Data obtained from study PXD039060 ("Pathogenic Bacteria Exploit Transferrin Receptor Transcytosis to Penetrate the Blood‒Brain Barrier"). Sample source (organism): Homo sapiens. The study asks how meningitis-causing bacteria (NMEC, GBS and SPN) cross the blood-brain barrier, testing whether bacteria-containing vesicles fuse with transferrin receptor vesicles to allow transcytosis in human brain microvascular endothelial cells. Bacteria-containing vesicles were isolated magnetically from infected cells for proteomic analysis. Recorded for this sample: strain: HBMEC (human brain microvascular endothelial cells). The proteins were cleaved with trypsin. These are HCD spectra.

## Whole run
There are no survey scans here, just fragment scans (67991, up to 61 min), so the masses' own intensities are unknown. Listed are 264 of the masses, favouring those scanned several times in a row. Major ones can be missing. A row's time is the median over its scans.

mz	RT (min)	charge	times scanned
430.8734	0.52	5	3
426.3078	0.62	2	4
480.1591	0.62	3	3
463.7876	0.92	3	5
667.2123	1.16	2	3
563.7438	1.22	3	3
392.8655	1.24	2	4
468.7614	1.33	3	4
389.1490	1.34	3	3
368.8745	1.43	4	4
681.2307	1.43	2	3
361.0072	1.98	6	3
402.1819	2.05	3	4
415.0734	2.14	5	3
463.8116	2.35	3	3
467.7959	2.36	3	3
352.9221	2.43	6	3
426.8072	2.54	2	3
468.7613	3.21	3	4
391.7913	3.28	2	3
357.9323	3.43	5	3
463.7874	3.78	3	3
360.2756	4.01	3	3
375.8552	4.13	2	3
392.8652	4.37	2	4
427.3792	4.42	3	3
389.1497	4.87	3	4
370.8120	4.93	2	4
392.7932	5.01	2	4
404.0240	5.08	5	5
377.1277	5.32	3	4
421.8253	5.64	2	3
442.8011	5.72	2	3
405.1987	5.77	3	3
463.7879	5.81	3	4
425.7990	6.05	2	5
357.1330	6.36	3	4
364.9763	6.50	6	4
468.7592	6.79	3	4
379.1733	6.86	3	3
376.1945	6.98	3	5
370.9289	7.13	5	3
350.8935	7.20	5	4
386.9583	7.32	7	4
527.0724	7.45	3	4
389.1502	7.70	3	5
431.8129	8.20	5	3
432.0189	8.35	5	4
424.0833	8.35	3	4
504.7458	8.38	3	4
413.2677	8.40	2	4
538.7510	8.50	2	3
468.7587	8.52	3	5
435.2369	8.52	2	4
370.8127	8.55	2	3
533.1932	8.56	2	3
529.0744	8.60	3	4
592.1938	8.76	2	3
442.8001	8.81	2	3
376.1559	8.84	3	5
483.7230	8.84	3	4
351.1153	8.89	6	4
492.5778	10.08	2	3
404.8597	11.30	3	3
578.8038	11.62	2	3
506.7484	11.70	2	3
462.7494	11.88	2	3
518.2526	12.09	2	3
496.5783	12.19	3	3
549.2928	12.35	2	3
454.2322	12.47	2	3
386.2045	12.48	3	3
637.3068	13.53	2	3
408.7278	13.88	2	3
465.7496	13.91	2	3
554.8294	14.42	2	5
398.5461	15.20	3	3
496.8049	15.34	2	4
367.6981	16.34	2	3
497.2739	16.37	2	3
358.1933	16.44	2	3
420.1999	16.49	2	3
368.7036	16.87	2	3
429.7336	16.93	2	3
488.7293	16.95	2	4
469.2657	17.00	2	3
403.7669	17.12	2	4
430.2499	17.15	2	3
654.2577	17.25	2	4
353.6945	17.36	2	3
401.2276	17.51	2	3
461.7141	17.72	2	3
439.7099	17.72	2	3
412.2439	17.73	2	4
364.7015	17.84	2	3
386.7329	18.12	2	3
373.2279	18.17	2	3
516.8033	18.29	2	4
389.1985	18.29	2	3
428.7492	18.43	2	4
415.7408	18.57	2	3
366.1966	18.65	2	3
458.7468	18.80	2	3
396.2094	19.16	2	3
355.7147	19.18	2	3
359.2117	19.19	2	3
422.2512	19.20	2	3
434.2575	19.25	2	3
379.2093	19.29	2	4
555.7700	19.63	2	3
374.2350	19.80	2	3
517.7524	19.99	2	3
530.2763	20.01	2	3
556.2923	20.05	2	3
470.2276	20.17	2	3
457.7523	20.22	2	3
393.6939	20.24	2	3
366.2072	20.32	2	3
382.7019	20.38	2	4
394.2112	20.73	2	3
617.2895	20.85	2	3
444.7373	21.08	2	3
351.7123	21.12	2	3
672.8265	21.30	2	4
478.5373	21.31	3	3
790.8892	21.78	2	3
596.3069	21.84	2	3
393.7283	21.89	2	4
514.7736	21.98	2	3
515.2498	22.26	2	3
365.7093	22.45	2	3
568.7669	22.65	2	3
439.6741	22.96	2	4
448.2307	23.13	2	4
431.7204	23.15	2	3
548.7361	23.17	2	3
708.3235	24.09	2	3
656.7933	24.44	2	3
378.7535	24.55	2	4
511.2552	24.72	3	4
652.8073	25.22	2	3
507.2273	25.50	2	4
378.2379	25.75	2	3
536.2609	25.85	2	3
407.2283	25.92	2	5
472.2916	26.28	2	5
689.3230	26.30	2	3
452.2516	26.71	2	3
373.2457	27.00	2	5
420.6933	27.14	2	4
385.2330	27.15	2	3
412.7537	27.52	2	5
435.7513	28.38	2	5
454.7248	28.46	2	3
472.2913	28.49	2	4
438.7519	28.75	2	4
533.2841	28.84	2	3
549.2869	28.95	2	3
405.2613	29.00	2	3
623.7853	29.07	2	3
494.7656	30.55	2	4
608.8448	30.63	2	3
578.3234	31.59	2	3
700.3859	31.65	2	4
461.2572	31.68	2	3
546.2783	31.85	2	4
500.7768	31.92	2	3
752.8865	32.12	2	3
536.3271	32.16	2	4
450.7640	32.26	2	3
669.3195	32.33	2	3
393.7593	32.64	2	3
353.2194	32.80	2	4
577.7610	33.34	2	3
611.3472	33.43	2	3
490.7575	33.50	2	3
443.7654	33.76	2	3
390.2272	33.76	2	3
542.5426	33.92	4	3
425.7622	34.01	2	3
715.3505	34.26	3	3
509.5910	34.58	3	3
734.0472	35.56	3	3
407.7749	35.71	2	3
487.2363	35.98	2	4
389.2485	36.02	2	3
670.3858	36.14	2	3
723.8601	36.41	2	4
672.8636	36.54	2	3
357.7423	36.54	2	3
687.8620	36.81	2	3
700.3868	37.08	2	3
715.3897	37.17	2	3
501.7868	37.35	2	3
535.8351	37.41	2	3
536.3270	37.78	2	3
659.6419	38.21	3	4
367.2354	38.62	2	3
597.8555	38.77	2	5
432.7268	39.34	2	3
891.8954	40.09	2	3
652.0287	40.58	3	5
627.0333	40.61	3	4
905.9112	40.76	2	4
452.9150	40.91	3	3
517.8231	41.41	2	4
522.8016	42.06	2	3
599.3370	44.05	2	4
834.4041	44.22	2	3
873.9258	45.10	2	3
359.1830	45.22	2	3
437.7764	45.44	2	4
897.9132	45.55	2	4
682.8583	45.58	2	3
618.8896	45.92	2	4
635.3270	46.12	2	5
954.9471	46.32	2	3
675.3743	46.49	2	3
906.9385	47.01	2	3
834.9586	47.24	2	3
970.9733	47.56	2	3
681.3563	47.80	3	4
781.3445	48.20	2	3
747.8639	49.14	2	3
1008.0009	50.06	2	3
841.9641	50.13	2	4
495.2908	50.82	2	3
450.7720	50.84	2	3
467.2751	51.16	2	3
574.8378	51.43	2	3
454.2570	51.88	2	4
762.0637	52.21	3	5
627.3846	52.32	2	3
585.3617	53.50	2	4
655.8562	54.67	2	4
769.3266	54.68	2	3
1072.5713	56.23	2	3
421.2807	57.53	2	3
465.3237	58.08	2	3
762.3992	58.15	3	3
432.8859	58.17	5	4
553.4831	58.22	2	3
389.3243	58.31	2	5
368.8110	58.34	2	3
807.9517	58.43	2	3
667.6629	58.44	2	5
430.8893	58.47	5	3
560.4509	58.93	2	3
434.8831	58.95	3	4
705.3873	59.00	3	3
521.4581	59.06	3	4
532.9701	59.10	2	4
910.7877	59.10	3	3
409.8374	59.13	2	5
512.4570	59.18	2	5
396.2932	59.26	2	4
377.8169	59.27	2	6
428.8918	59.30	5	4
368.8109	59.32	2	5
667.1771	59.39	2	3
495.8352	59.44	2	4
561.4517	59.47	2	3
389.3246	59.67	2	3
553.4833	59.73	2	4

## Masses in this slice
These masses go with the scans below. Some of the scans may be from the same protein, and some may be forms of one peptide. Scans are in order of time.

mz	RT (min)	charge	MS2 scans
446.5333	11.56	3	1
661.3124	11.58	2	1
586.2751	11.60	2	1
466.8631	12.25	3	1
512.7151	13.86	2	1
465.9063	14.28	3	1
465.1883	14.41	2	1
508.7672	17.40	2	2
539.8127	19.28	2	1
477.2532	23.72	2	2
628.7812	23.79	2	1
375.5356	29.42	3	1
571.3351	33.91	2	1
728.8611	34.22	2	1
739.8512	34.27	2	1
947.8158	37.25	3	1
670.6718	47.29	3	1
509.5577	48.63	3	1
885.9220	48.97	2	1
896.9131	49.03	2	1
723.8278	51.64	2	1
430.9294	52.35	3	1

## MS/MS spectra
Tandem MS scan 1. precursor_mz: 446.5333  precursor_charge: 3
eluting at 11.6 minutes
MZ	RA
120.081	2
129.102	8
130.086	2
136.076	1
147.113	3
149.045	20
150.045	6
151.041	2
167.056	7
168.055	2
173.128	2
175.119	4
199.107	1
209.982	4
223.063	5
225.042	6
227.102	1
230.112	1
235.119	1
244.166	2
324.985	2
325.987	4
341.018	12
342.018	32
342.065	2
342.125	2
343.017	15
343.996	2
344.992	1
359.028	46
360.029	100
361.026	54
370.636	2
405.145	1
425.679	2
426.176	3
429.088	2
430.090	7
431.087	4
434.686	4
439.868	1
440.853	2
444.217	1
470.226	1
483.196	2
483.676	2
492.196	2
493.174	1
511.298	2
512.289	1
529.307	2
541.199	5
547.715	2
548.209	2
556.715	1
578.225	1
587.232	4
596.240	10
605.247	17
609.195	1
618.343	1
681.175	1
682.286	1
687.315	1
Marked peaks: 129.102 -> y1-18 | 130.086 -> y1-17 | 147.113 -> y1 | 227.102 -> b4-17^2 | 244.166 -> y2 | 405.145 -> b6^2 | 425.679 -> y6-18^2 | 426.176 -> y6-17^2 | 434.686 -> y6^2 | 440.853 -> p-17^3 | 470.226 -> b4 | 483.196 -> y7-18^2 | 492.196 -> y7^2 | 511.298 -> y4-18 | 512.289 -> y4-17 | 529.307 -> y4 | 547.715 -> b8^2 | 548.209 -> y8-17^2 | 556.715 -> y8^2 | 587.232 -> b9-18^2 | 596.240 -> b9^2 | 605.247 -> y9^2 | 682.286 -> y5
ID: KPEDWDERPK, carrying a calcium ion in place of two protons (+37.947 Da) at an undetermined site [0.90]

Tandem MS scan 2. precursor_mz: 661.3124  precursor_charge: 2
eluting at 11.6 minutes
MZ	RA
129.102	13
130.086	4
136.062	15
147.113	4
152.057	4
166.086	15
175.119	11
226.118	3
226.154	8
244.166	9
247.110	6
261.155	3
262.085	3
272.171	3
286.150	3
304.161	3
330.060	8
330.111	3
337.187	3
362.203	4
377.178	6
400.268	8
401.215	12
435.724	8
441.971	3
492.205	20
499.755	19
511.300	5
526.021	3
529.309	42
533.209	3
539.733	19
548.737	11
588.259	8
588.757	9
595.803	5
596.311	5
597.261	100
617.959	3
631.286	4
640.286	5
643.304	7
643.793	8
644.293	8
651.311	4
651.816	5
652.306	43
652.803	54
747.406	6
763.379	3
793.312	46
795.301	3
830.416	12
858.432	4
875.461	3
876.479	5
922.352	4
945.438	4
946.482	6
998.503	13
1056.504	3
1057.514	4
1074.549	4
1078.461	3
Against scan 1, this peptide measures about 15.97 Da lighter. Shared peaks include that scan's y1, y2 and y4. Shifted by that mass, divided by the ion's charge: that scan's b8^2 to 539.733, b9^2 to 588.259, y8^2 to 548.737, y9^2 to 597.261.
Marked peaks: 129.102 -> y1-18 | 130.086 -> y1-17 | 147.113 -> y1 | 226.154 -> b2 | 244.166 -> y2 | 286.150 -> ER internal | 377.178 -> b3 | 400.268 -> y3 | 492.205 -> b4 | 511.300 -> y4-18 | 529.309 -> y4 | 539.733 -> b8^2 | 548.737 -> y8^2 | 588.259 -> b9^2 | 588.757 -> y9-17^2 | 597.261 -> y9^2 | 652.306 -> p-18^2 | 652.803 -> p-17^2 | 793.312 -> b6 | 830.416 -> y6 | 922.352 -> b7 | 945.438 -> y7 | 1078.461 -> b8
ID: KPEDWDERPK and a sodium ion in place of a proton (+21.982 Da), position not fixed by the fragments [0.90]

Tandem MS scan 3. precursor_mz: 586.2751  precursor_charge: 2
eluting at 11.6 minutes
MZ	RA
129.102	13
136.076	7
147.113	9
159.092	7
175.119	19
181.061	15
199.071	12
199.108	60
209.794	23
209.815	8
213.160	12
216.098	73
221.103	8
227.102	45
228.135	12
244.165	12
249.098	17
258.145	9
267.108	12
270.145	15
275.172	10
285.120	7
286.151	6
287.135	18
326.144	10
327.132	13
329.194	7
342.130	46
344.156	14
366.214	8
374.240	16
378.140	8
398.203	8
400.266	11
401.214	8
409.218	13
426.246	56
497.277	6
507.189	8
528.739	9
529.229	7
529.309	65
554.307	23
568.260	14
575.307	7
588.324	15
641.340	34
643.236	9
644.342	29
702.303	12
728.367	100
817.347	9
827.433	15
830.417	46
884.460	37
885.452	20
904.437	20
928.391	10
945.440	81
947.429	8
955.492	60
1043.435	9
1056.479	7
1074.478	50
Relative to scan 2, the neutral mass is about 150.07 Da lighter. Recurring here: scan 2's y1, y2, y3, y4, y6 and y7. Shifted by that mass: scan 2's b3 to 227.102 (b2 here), b4 to 342.130 (b3 here), b6 to 643.236 (b5 here), b8 to 928.391 (b7 here).
Marked peaks: 129.102 -> y1-18 | 147.113 -> y1 | 159.092 -> immonium W | 199.108 -> a2 | 227.102 -> b2 | 244.165 -> y2 | 342.130 -> b3 | 400.266 -> y3 | 528.739 -> y8-18^2 | 529.229 -> y8-17^2 | 529.309 -> y4 | 643.236 -> b5 | 644.342 -> y5 | 830.417 -> y6 | 928.391 -> b7 | 945.440 -> y7 | 1056.479 -> y8-18 | 1074.478 -> y8
ID: PEDWDERPK [0.99]

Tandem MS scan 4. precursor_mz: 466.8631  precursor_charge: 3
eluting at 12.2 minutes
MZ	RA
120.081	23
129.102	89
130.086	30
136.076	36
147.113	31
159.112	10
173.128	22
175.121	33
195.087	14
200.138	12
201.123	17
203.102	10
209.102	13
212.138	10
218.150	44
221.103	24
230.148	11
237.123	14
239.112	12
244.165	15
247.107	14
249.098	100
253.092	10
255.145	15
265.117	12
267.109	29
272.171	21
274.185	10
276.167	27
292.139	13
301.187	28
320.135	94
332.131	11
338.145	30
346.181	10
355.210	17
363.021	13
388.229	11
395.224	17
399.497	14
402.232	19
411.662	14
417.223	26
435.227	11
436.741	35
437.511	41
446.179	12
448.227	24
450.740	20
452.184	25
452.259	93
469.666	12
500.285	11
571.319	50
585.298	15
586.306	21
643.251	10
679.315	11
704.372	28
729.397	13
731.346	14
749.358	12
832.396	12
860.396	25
Marked peaks: 120.081 -> immonium F | 175.121 -> y1 | 203.102 -> b2 | 346.181 -> y3 | 399.497 -> y11^3 | 417.223 -> y4 | 586.306 -> b5
ID: TTHFVEGGDAGNR with a calcium ion in place of two protons (+37.947 Da) (unlocalised) [0.40]

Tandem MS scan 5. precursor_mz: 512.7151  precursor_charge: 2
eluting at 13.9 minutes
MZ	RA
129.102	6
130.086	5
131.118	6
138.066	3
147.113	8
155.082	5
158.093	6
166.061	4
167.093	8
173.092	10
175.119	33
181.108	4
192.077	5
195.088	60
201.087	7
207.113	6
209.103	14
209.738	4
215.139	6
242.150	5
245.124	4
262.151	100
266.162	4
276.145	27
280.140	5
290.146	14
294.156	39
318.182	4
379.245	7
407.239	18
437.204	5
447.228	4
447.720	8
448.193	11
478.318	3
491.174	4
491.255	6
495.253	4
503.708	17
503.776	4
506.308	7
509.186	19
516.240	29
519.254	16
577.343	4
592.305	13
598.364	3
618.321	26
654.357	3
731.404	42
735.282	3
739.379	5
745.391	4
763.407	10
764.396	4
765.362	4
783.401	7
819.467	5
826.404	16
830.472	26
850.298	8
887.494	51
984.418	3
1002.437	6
Marked peaks: 158.093 -> y1-17 | 175.119 -> y1 | 215.139 -> a2 | 290.146 -> y2 | 448.193 -> y7^2 | 491.174 -> b4-18 | 503.708 -> p-18^2 | 509.186 -> b4 | 516.240 -> y4 | 735.282 -> b6
ID: EIEDPEDR + a sodium ion in place of a proton (+21.982 Da) (site open) [0.90]

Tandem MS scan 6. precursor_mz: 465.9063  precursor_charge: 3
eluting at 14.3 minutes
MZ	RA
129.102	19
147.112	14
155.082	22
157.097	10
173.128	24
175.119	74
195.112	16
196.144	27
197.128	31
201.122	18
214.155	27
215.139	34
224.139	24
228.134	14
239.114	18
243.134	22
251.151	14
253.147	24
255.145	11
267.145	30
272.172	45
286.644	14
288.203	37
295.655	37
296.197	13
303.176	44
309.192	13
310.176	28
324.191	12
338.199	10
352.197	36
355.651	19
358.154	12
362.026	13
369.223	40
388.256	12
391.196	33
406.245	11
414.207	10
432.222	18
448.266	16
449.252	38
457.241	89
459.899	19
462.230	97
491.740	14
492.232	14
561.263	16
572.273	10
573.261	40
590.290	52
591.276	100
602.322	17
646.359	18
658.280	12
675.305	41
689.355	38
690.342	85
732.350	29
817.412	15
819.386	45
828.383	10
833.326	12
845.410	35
Marked peaks: 175.119 -> y1 | 267.145 -> b5-18^2 | 295.655 -> b6-18^2 | 303.176 -> y2 | 352.197 -> b7-18^2 | 414.207 -> y3-18 | 432.222 -> y3 | 459.899 -> p-18^3 | 491.740 -> y8^2 | 561.263 -> y4 | 590.290 -> y10-17^2 | 658.280 -> y5-17 | 675.305 -> y5 | 828.383 -> y7-17 | 845.410 -> y7
ID: QALTHGLNEEQR [0.99]

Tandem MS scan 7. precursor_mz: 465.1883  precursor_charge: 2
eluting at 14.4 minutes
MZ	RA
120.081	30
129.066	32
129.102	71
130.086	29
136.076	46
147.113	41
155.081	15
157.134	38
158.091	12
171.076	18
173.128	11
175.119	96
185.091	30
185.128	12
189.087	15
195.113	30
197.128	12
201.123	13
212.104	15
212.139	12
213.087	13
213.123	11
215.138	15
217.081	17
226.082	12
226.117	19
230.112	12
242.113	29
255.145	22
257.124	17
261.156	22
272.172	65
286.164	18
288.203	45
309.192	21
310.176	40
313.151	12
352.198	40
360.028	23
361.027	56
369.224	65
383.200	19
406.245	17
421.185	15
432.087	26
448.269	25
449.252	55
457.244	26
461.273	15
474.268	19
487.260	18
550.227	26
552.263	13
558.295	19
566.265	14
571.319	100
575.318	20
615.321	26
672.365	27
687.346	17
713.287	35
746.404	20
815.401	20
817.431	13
Marked peaks: 136.076 -> immonium Y | 158.091 -> y1-17 | 175.119 -> y1 | 189.087 -> a2 | 217.081 -> b2 | 421.185 -> y3 | 550.227 -> y4 | 713.287 -> y5
ID: TDYEMDR [0.90]

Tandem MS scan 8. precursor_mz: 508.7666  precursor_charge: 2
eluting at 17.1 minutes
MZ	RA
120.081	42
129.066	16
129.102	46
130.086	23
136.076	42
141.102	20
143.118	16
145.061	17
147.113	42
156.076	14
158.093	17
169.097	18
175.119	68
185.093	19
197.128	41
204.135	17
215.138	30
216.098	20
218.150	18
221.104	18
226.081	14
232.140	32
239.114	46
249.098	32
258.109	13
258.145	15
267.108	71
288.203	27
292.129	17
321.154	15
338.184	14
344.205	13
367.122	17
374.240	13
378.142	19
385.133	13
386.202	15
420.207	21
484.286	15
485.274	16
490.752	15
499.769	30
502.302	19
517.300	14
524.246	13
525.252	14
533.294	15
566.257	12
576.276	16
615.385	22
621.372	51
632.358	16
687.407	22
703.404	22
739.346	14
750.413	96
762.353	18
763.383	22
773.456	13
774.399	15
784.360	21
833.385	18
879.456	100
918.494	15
Marked peaks: 136.076 -> immonium Y | 158.093 -> y1-17 | 175.119 -> y1 | 239.114 -> a2 | 249.098 -> b2-18 | 267.108 -> b2 | 321.154 -> y2-17 | 338.184 -> y2 | 378.142 -> b3-18 | 566.257 -> b5 | 621.372 -> y5 | 750.413 -> y6 | 879.456 -> y7
ID: HEEGIIYR [0.90]

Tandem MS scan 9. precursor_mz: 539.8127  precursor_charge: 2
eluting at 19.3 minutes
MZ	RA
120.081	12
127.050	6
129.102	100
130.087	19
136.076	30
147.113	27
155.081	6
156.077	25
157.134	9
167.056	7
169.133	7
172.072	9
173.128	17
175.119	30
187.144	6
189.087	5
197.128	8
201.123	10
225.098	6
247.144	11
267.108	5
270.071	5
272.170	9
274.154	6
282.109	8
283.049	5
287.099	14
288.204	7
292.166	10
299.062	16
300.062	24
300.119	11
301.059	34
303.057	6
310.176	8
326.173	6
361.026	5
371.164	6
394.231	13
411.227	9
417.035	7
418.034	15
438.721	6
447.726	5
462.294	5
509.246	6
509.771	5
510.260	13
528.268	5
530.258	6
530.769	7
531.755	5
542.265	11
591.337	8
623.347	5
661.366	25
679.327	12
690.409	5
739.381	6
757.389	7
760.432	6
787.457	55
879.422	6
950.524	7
Marked peaks: 129.102 -> y1-18 | 130.087 -> y1-17 | 136.076 -> immonium Y | 147.113 -> y1 | 274.154 -> b2-18 | 292.166 -> b2 | 326.173 -> PVE internal | 394.231 -> y7^2 | 462.294 -> y4 | 528.268 -> PVETT internal | 591.337 -> y5 | 690.409 -> y6 | 787.457 -> y7 | 950.524 -> y8
ID: KYPVETTLK [0.99]

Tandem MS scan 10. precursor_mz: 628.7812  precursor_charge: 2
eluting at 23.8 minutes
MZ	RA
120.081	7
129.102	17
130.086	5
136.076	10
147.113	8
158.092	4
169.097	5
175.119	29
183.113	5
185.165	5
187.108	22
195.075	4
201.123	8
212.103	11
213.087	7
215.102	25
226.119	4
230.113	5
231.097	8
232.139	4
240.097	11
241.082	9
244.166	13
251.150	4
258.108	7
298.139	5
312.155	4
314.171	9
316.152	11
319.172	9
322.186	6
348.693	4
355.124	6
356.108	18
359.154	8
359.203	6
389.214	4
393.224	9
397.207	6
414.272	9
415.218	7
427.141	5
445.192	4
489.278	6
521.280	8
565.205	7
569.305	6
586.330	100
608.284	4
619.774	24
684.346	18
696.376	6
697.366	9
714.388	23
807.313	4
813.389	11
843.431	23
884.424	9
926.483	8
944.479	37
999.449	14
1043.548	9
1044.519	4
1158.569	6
Marked peaks: 120.081 -> immonium F | 136.076 -> immonium Y | 158.092 -> y1-17 | 175.119 -> y1 | 230.113 -> a2 | 240.097 -> b2-18 | 241.082 -> b2-17 | 258.108 -> b2 | 322.186 -> y2 | 355.124 -> b3-18 | 356.108 -> b3-17 | 393.224 -> y3 | 521.280 -> y4 | 619.774 -> p-18^2 | 684.346 -> y5 | 813.389 -> y6 | 884.424 -> y7 | 999.449 -> y8
ID: QEDAEYQAFR [0.99]
Probable second peptide in the scan: VDVTEQPGLSGR (2+, m/z 629.33): 215.102 -> b2 | 232.139 -> y2 | 314.171 -> b3 | 319.172 -> y3 | 415.218 -> b4 | 489.278 -> y5 | 586.330 -> y6 | 714.388 -> y7 | 843.431 -> y8 | 944.479 -> y9 | 1043.548 -> y10 | 1158.569 -> y11

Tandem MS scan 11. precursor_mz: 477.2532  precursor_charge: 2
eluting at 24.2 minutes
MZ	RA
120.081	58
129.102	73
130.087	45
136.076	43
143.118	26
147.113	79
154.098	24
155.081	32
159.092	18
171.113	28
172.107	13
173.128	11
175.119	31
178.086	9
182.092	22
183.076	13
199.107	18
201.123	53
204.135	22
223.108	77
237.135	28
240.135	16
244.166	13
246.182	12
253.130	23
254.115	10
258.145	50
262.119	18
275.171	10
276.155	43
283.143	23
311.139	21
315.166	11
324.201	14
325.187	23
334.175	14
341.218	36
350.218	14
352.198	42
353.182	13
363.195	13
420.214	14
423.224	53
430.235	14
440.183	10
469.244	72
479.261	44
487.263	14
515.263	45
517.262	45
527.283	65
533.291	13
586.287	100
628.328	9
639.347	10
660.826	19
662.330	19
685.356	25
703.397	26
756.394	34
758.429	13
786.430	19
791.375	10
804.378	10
Marked peaks: 129.102 -> y1-18 | 130.087 -> y1-17 | 147.113 -> y1 | 201.123 -> a2 | 258.145 -> y2-18 | 276.155 -> y2 | 315.166 -> y3-18 | 353.182 -> TPPG internal | 363.195 -> y7^2 | 527.283 -> y5 | 628.328 -> y6
ID: DLPTPPGEK [0.99]

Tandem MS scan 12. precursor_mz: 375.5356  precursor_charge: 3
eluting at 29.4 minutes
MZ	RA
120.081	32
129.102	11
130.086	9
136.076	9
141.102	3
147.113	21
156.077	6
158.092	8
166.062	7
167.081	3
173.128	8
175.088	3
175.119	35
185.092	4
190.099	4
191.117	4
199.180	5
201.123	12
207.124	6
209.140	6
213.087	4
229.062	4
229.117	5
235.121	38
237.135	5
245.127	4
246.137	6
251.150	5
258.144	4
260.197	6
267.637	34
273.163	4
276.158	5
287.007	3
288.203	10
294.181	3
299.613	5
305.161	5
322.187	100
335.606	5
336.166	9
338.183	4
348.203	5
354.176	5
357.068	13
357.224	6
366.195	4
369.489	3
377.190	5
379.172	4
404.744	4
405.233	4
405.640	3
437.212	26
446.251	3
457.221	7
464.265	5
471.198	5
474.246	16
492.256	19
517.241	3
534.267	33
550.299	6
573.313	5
Marked peaks: 120.081 -> immonium F | 158.092 -> y1-17 | 175.119 -> y1 | 185.092 -> PD-28 internal | 207.124 -> a2 | 213.087 -> PD internal | 235.121 -> b2 | 251.150 -> HL internal | 258.144 -> LGS internal | 267.637 -> y4^2 | 305.161 -> y2-17 | 322.187 -> y2 | 348.203 -> b3 | 437.212 -> y3 | 464.265 -> a5 | 474.246 -> b5-18 | 492.256 -> b5 | 517.241 -> y4-17 | 534.267 -> y4 | 573.313 -> b6-18
ID: PHLGSVPDFR [0.99]

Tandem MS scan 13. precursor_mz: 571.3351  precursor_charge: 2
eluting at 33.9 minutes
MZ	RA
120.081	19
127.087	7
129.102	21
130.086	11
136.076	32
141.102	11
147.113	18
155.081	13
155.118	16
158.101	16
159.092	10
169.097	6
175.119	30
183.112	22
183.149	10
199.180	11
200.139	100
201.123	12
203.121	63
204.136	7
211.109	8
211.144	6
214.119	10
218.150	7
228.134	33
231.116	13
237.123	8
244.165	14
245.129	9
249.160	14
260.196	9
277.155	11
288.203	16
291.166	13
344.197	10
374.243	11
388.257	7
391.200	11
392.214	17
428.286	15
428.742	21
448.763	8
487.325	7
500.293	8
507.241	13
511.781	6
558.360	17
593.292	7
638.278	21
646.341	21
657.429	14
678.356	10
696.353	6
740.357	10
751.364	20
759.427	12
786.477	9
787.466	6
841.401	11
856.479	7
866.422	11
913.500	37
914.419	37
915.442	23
Marked peaks: 129.102 -> y1-18 | 130.086 -> y1-17 | 147.113 -> y1 | 200.139 -> a2 | 211.109 -> b2-17 | 228.134 -> b2 | 260.196 -> y2 | 374.243 -> y3 | 448.763 -> y8-18^2 | 487.325 -> y4 | 558.360 -> y5 | 657.429 -> y6 | 786.477 -> y7
ID: LNQEVALNLK [0.99]
Probable second peptide in the scan: NIYLMDTSGK (2+, m/z 571.28): 204.136 -> y2 | 291.166 -> y3 | 391.200 -> b3 | 392.214 -> y4 | 507.241 -> y5 | 638.278 -> y6 | 751.364 -> y7

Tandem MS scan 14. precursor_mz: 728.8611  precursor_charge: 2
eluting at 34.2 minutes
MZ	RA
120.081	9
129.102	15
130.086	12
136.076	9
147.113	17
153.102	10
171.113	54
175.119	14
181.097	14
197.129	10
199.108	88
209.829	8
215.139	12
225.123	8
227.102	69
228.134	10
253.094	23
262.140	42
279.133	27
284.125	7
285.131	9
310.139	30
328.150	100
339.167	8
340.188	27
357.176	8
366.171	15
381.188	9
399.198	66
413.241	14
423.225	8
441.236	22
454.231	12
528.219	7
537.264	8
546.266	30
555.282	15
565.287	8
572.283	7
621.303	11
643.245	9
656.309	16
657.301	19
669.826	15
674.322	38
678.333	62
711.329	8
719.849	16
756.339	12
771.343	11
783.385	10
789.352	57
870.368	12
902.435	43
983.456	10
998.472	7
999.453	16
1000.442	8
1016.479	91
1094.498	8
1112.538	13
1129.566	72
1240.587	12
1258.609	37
Marked peaks: 120.081 -> immonium F | 129.102 -> y1-18 | 130.086 -> y1-17 | 147.113 -> y1 | 171.113 -> a2 | 181.097 -> b2-18 | 199.108 -> b2 | 227.102 -> PE internal | 228.134 -> LN internal | 253.094 -> HD internal | 262.140 -> y2 | 310.139 -> b3-18 | 328.150 -> b3 | 339.167 -> ELN-18 internal | 340.188 -> PEL internal | 357.176 -> ELN internal | 381.188 -> y3-18 | 399.198 -> y3 | 413.241 -> a4 | 423.225 -> b4-18 | 441.236 -> b4 | 454.231 -> PELN internal | 528.219 -> DQFH internal | 537.264 -> b5-18 | 546.266 -> y4 | 555.282 -> b5 | 565.287 -> y9^2 | 656.309 -> y5-18 | 657.301 -> y5-17 | 669.826 -> y11-17^2 | 674.322 -> y5 | 678.333 -> y11^2 | 719.849 -> p-18^2 | 771.343 -> y6-18 | 783.385 -> b7 | 789.352 -> y6 | 902.435 -> y7 | 998.472 -> y8-18 | 999.453 -> y8-17 | 1016.479 -> y8 | 1112.538 -> y9-17 | 1129.566 -> y9 | 1240.587 -> y10-18 | 1258.609 -> y10
ID: TPELNLDQFHDK [0.99]

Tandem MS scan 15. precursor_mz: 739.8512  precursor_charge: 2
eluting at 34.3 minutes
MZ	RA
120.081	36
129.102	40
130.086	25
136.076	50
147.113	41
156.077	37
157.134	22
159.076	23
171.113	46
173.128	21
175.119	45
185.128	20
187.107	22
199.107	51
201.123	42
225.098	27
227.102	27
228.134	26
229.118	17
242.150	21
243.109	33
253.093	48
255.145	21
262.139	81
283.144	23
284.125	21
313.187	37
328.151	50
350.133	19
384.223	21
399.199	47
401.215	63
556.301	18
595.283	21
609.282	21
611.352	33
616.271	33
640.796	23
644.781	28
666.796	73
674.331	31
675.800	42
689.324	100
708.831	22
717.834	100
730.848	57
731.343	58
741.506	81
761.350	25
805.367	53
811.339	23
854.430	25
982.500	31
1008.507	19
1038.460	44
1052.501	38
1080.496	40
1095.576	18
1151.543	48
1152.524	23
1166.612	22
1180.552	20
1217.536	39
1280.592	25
Relative to scan 14, this peptide measures about 21.98 Da heavier. Recurring here: that scan's b2, b3, y1, y2, y3 and y5. Shifted by that mass: that scan's b7 to 805.367, y6 to 811.339, y8 to 1038.460, y9 to 1151.543, y10 to 1280.592.
Marked peaks: 120.081 -> immonium F | 129.102 -> y1-18 | 130.086 -> y1-17 | 147.113 -> y1 | 171.113 -> a2 | 199.107 -> b2 | 225.098 -> HD-28 internal | 227.102 -> PE internal | 228.134 -> LN internal | 253.093 -> HD internal | 262.139 -> y2 | 328.151 -> b3 | 399.199 -> y3 | 609.282 -> b10^2 | 640.796 -> y10^2 | 666.796 -> b11^2 | 674.331 -> y5 | 689.324 -> y11^2 | 730.848 -> p-18^2 | 731.343 -> p-17^2 | 805.367 -> b7 | 811.339 -> y6 | 1038.460 -> y8 | 1052.501 -> a9 | 1080.496 -> b9 | 1151.543 -> y9 | 1280.592 -> y10
ID: TPELNLDQFHDK with a sodium ion in place of a proton (+21.982 Da); the site is not settled [0.90]

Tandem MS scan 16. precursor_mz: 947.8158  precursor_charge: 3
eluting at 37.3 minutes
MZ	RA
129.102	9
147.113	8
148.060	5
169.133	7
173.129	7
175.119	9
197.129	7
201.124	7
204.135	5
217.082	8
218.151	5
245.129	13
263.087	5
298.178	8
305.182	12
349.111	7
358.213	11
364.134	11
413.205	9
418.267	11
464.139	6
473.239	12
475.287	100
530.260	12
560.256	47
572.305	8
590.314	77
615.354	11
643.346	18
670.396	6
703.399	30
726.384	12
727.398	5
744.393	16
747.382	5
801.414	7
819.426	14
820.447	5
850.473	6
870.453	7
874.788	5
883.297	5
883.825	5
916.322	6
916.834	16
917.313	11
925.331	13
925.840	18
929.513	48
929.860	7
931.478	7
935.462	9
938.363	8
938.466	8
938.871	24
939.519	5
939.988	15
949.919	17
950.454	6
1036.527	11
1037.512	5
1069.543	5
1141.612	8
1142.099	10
Marked peaks: 129.102 -> b2^2 | 148.060 -> y1 | 263.087 -> y2 | 364.134 -> y3 | 560.256 -> y5 | 1036.527 -> b22^2 | 1069.543 -> b10
ID: KKPSEEEAAVAAGGPPGGPQVNPIPVTDE [0.90]

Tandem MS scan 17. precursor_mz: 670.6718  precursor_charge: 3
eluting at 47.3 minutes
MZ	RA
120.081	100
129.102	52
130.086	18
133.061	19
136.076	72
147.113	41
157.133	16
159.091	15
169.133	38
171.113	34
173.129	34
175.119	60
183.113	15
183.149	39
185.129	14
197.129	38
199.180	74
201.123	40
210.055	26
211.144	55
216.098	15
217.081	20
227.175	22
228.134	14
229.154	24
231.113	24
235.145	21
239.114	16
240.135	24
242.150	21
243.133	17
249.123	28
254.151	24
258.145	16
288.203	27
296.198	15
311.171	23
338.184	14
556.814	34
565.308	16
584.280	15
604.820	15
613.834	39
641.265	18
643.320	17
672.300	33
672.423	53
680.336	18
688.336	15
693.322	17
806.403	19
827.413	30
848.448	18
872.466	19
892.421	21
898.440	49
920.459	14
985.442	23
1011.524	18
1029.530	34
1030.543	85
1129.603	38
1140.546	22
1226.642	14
Marked peaks: 120.081 -> immonium F | 129.102 -> y1-18 | 130.086 -> y1-17 | 136.076 -> immonium Y | 147.113 -> y1 | 199.180 -> a2 | 201.123 -> y2-17 | 227.175 -> b2 | 688.336 -> y12^2 | 693.322 -> y6 | 806.403 -> y7 | 892.421 -> y16^2
ID: LLGYSTHADFVLEMNTAK [0.90]

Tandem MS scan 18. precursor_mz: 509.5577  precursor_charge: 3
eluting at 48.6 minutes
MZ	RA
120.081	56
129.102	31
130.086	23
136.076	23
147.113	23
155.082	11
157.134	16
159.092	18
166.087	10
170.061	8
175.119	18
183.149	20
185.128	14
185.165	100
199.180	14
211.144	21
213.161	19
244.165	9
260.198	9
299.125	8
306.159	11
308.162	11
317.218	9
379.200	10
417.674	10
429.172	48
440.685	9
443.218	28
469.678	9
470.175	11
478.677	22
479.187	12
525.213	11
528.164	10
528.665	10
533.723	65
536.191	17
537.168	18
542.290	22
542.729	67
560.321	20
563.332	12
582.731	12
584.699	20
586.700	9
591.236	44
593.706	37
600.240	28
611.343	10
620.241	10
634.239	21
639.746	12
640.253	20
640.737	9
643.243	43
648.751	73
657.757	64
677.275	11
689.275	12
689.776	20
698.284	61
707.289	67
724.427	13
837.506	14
Marked peaks: 129.102 -> y1-18 | 130.086 -> y1-17 | 147.113 -> y1 | 159.092 -> immonium W | 185.165 -> a2 | 213.161 -> b2 | 260.198 -> y2 | 317.218 -> y3 | 440.685 -> y8-18^2 | 443.218 -> b4 | 533.723 -> y9-18^2 | 542.729 -> y9^2 | 560.321 -> y5 | 591.236 -> y10-18^2 | 600.240 -> y10^2 | 648.751 -> y11-18^2 | 657.757 -> y11^2 | 698.284 -> y12-18^2 | 707.289 -> y12^2
ID: IVDDWANDGWGLK plus a calcium ion in place of two protons (+37.947 Da), site not determined [0.90]

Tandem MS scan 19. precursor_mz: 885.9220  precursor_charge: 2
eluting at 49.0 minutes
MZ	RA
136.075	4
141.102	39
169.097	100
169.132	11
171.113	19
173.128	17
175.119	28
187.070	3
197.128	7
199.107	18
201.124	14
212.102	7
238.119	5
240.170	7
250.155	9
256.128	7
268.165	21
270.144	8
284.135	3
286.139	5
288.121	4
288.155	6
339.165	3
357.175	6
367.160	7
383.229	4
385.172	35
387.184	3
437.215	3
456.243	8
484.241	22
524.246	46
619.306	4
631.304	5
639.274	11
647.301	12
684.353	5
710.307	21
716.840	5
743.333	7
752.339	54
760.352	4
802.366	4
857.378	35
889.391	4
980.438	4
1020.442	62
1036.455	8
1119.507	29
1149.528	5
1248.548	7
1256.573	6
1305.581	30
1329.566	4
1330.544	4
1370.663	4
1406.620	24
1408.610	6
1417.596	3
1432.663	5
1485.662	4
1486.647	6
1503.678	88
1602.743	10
Marked peaks: 136.075 -> immonium Y | 141.102 -> a2 | 169.097 -> b2 | 169.132 -> PV-28 internal | 171.113 -> PT-28 internal | 175.119 -> y1 | 187.070 -> GE internal | 197.128 -> PV internal | 199.107 -> PT internal | 238.119 -> PTG-18 internal | 240.170 -> a3 | 250.155 -> b3-18 | 256.128 -> PTG internal | 268.165 -> b3 | 286.139 -> GEV internal | 288.121 -> TGE internal | 385.172 -> PTGE internal | 387.184 -> TGEV internal | 437.215 -> y3 | 484.241 -> PTGEV internal | 524.246 -> y4 | 639.274 -> y5 | 647.301 -> PTGEVY internal | 710.307 -> y6 | 743.333 -> y13-18^2 | 752.339 -> y13^2 | 857.378 -> y7 | 1020.442 -> y8 | 1119.507 -> y9 | 1248.548 -> y10 | 1305.581 -> y11 | 1406.620 -> y12 | 1485.662 -> y13-18 | 1486.647 -> y13-17 | 1503.678 -> y13 | 1602.743 -> y14
ID: APVPTGEVYFADSFDR [0.99]

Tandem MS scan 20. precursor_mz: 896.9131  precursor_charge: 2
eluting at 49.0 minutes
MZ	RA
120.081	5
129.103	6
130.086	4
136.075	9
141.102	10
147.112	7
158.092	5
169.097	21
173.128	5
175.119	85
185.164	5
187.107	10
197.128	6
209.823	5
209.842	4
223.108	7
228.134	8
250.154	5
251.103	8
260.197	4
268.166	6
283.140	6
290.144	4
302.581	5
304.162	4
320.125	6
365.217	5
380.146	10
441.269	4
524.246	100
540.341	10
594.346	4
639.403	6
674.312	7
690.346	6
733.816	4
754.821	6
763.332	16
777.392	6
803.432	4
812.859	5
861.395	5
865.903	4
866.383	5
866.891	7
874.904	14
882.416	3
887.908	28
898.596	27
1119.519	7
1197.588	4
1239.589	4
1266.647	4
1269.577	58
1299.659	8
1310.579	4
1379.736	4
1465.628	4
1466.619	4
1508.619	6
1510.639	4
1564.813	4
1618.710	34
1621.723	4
Compared with scan 19, this peptide measures about 21.98 Da heavier. Recurring here: scan 19's b2, b3, y1, y4 and y9. Moved by the same mass, divided by the ion's charge: scan 19's y13^2 to 763.332.
Marked peaks: 120.081 -> immonium F | 136.075 -> immonium Y | 141.102 -> a2 | 158.092 -> y1-17 | 169.097 -> b2 | 175.119 -> y1 | 197.128 -> PV internal | 250.154 -> b3-18 | 268.166 -> b3 | 290.144 -> y2 | 365.217 -> b4 | 524.246 -> y4 | 674.312 -> b7 | 754.821 -> y13-17^2 | 763.332 -> y13^2 | 812.859 -> y14^2 | 861.395 -> y15^2 | 887.908 -> p-18^2 | 1119.519 -> y9 | 1269.577 -> b12 | 1508.619 -> y13-17 | 1618.710 -> b15
ID: APVPTGEVYFADSFDR with a sodium ion in place of a proton (+21.982 Da); the site is not settled [0.90]

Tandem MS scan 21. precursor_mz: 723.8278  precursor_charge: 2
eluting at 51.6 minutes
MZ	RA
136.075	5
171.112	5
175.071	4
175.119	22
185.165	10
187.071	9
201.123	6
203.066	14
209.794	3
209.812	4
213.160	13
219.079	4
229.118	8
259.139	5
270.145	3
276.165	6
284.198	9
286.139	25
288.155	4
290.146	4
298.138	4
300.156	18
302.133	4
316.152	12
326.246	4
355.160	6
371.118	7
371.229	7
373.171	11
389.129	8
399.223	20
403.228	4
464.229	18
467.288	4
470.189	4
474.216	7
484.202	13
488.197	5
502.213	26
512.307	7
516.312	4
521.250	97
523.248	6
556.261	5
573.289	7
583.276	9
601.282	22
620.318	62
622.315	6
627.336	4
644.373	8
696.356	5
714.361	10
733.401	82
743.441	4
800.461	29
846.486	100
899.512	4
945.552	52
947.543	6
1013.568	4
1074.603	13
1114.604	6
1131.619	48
Marked peaks: no ion series assigned
ID: unidentified
A peptide near this m/z would explain some peaks: SDIGEVILVGGMTR (2+, m/z 723.89): 175.119 -> y1 | 203.066 -> b2 | 276.165 -> y2 | 316.152 -> b3 | 373.171 -> b4 | 464.229 -> y4 | 502.213 -> b5 | 521.250 -> y5 | 601.282 -> b6 | 620.318 -> y6 | 733.401 -> y7 | 846.486 -> y8 | 945.552 -> y9 | 1074.603 -> y10 | 1131.619 -> y11

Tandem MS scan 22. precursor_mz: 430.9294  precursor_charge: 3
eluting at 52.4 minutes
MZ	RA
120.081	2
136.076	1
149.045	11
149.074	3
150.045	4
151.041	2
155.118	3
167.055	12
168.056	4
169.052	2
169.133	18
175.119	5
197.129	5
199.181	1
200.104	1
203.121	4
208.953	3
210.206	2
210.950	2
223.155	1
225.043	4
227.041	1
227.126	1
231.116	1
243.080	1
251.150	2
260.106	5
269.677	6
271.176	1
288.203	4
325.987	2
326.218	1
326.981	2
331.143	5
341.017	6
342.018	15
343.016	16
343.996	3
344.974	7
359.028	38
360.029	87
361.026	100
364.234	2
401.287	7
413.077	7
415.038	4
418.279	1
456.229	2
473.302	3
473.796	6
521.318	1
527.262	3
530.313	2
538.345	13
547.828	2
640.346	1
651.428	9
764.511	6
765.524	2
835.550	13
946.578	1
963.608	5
Marked peaks: 169.133 -> a2 | 175.119 -> y1 | 197.129 -> b2 | 269.677 -> y4^2 | 271.176 -> y2-17 | 288.203 -> y2 | 326.218 -> y5^2 | 331.143 -> MQA internal | 364.234 -> LLH internal | 401.287 -> y3 | 418.279 -> y7^2 | 456.229 -> b4 | 473.796 -> y8-17^2 | 521.318 -> y4-17 | 527.262 -> b5 | 538.345 -> y4 | 547.828 -> y9^2 | 640.346 -> b6 | 651.428 -> y5 | 764.511 -> y6 | 835.550 -> y7 | 946.578 -> y8-17 | 963.608 -> y8
ID: PVMQALLHIIR [0.99]

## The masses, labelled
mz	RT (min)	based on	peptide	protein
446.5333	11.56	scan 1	KPEDWDERPK, carrying a calcium ion in place of two protons (+37.947 Da) at an undetermined site	CANX
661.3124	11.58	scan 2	KPEDWDERPK, carrying a sodium ion in place of a proton (+21.982 Da) at an undetermined site	CANX
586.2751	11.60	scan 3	PEDWDERPK	CANX
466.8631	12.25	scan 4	TTHFVEGGDAGNR plus a calcium ion in place of two protons (+37.947 Da), site not determined (only a guess)	RPL7, if the peptide is right
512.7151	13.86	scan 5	EIEDPEDR with a sodium ion in place of a proton (+21.982 Da); the site is not settled	CANX
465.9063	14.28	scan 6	QALTHGLNEEQR	IPO7
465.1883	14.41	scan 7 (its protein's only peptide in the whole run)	TDYEMDR	HSCB (rests on one peptide)
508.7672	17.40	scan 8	HEEGIIYR	VARS1
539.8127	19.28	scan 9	KYPVETTLK	BOD1L1
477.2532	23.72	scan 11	DLPTPPGEK	VARS1
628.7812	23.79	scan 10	QEDAEYQAFR	ZGPAT
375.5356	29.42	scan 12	PHLGSVPDFR	PPFIA1
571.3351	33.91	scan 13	LNQEVALNLK	AHCTF1
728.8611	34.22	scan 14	TPELNLDQFHDK	CANX
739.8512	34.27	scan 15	TPELNLDQFHDK, carrying a sodium ion in place of a proton (+21.982 Da) at an undetermined site	CANX
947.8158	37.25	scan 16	KKPSEEEAAVAAGGPPGGPQVNPIPVTDE	CYBA
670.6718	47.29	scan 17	LLGYSTHADFVLEMNTAK	NLN
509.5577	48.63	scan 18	IVDDWANDGWGLK with a calcium ion in place of two protons (+37.947 Da) (unlocalised)	CANX
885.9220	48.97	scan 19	APVPTGEVYFADSFDR	CANX
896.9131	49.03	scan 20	APVPTGEVYFADSFDR, carrying a sodium ion in place of a proton (+21.982 Da) at an undetermined site	CANX
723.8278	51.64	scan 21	no label	-
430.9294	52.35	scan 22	PVMQALLHIIR	IPO7

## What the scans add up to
- Scans 1, 2, 3, 5, 14, 15, 18, 19 and 20: 6 peptides of Calnexin (CANX, P27824). These scans cover residues 62-77, 171-182, 275-292 and 446-458 of its 592 residues.
- Scans 6 and 22: 2 peptides of Importin-7 (IPO7, O95373). These scans cover residues 541-551 and 978-989 of its 1038 residues.
- Scans 8 and 11: 2 peptides of Valine--tRNA ligase (VARS1, P26640). These scans cover residues 281-289 and 463-470 of its 1264 residues.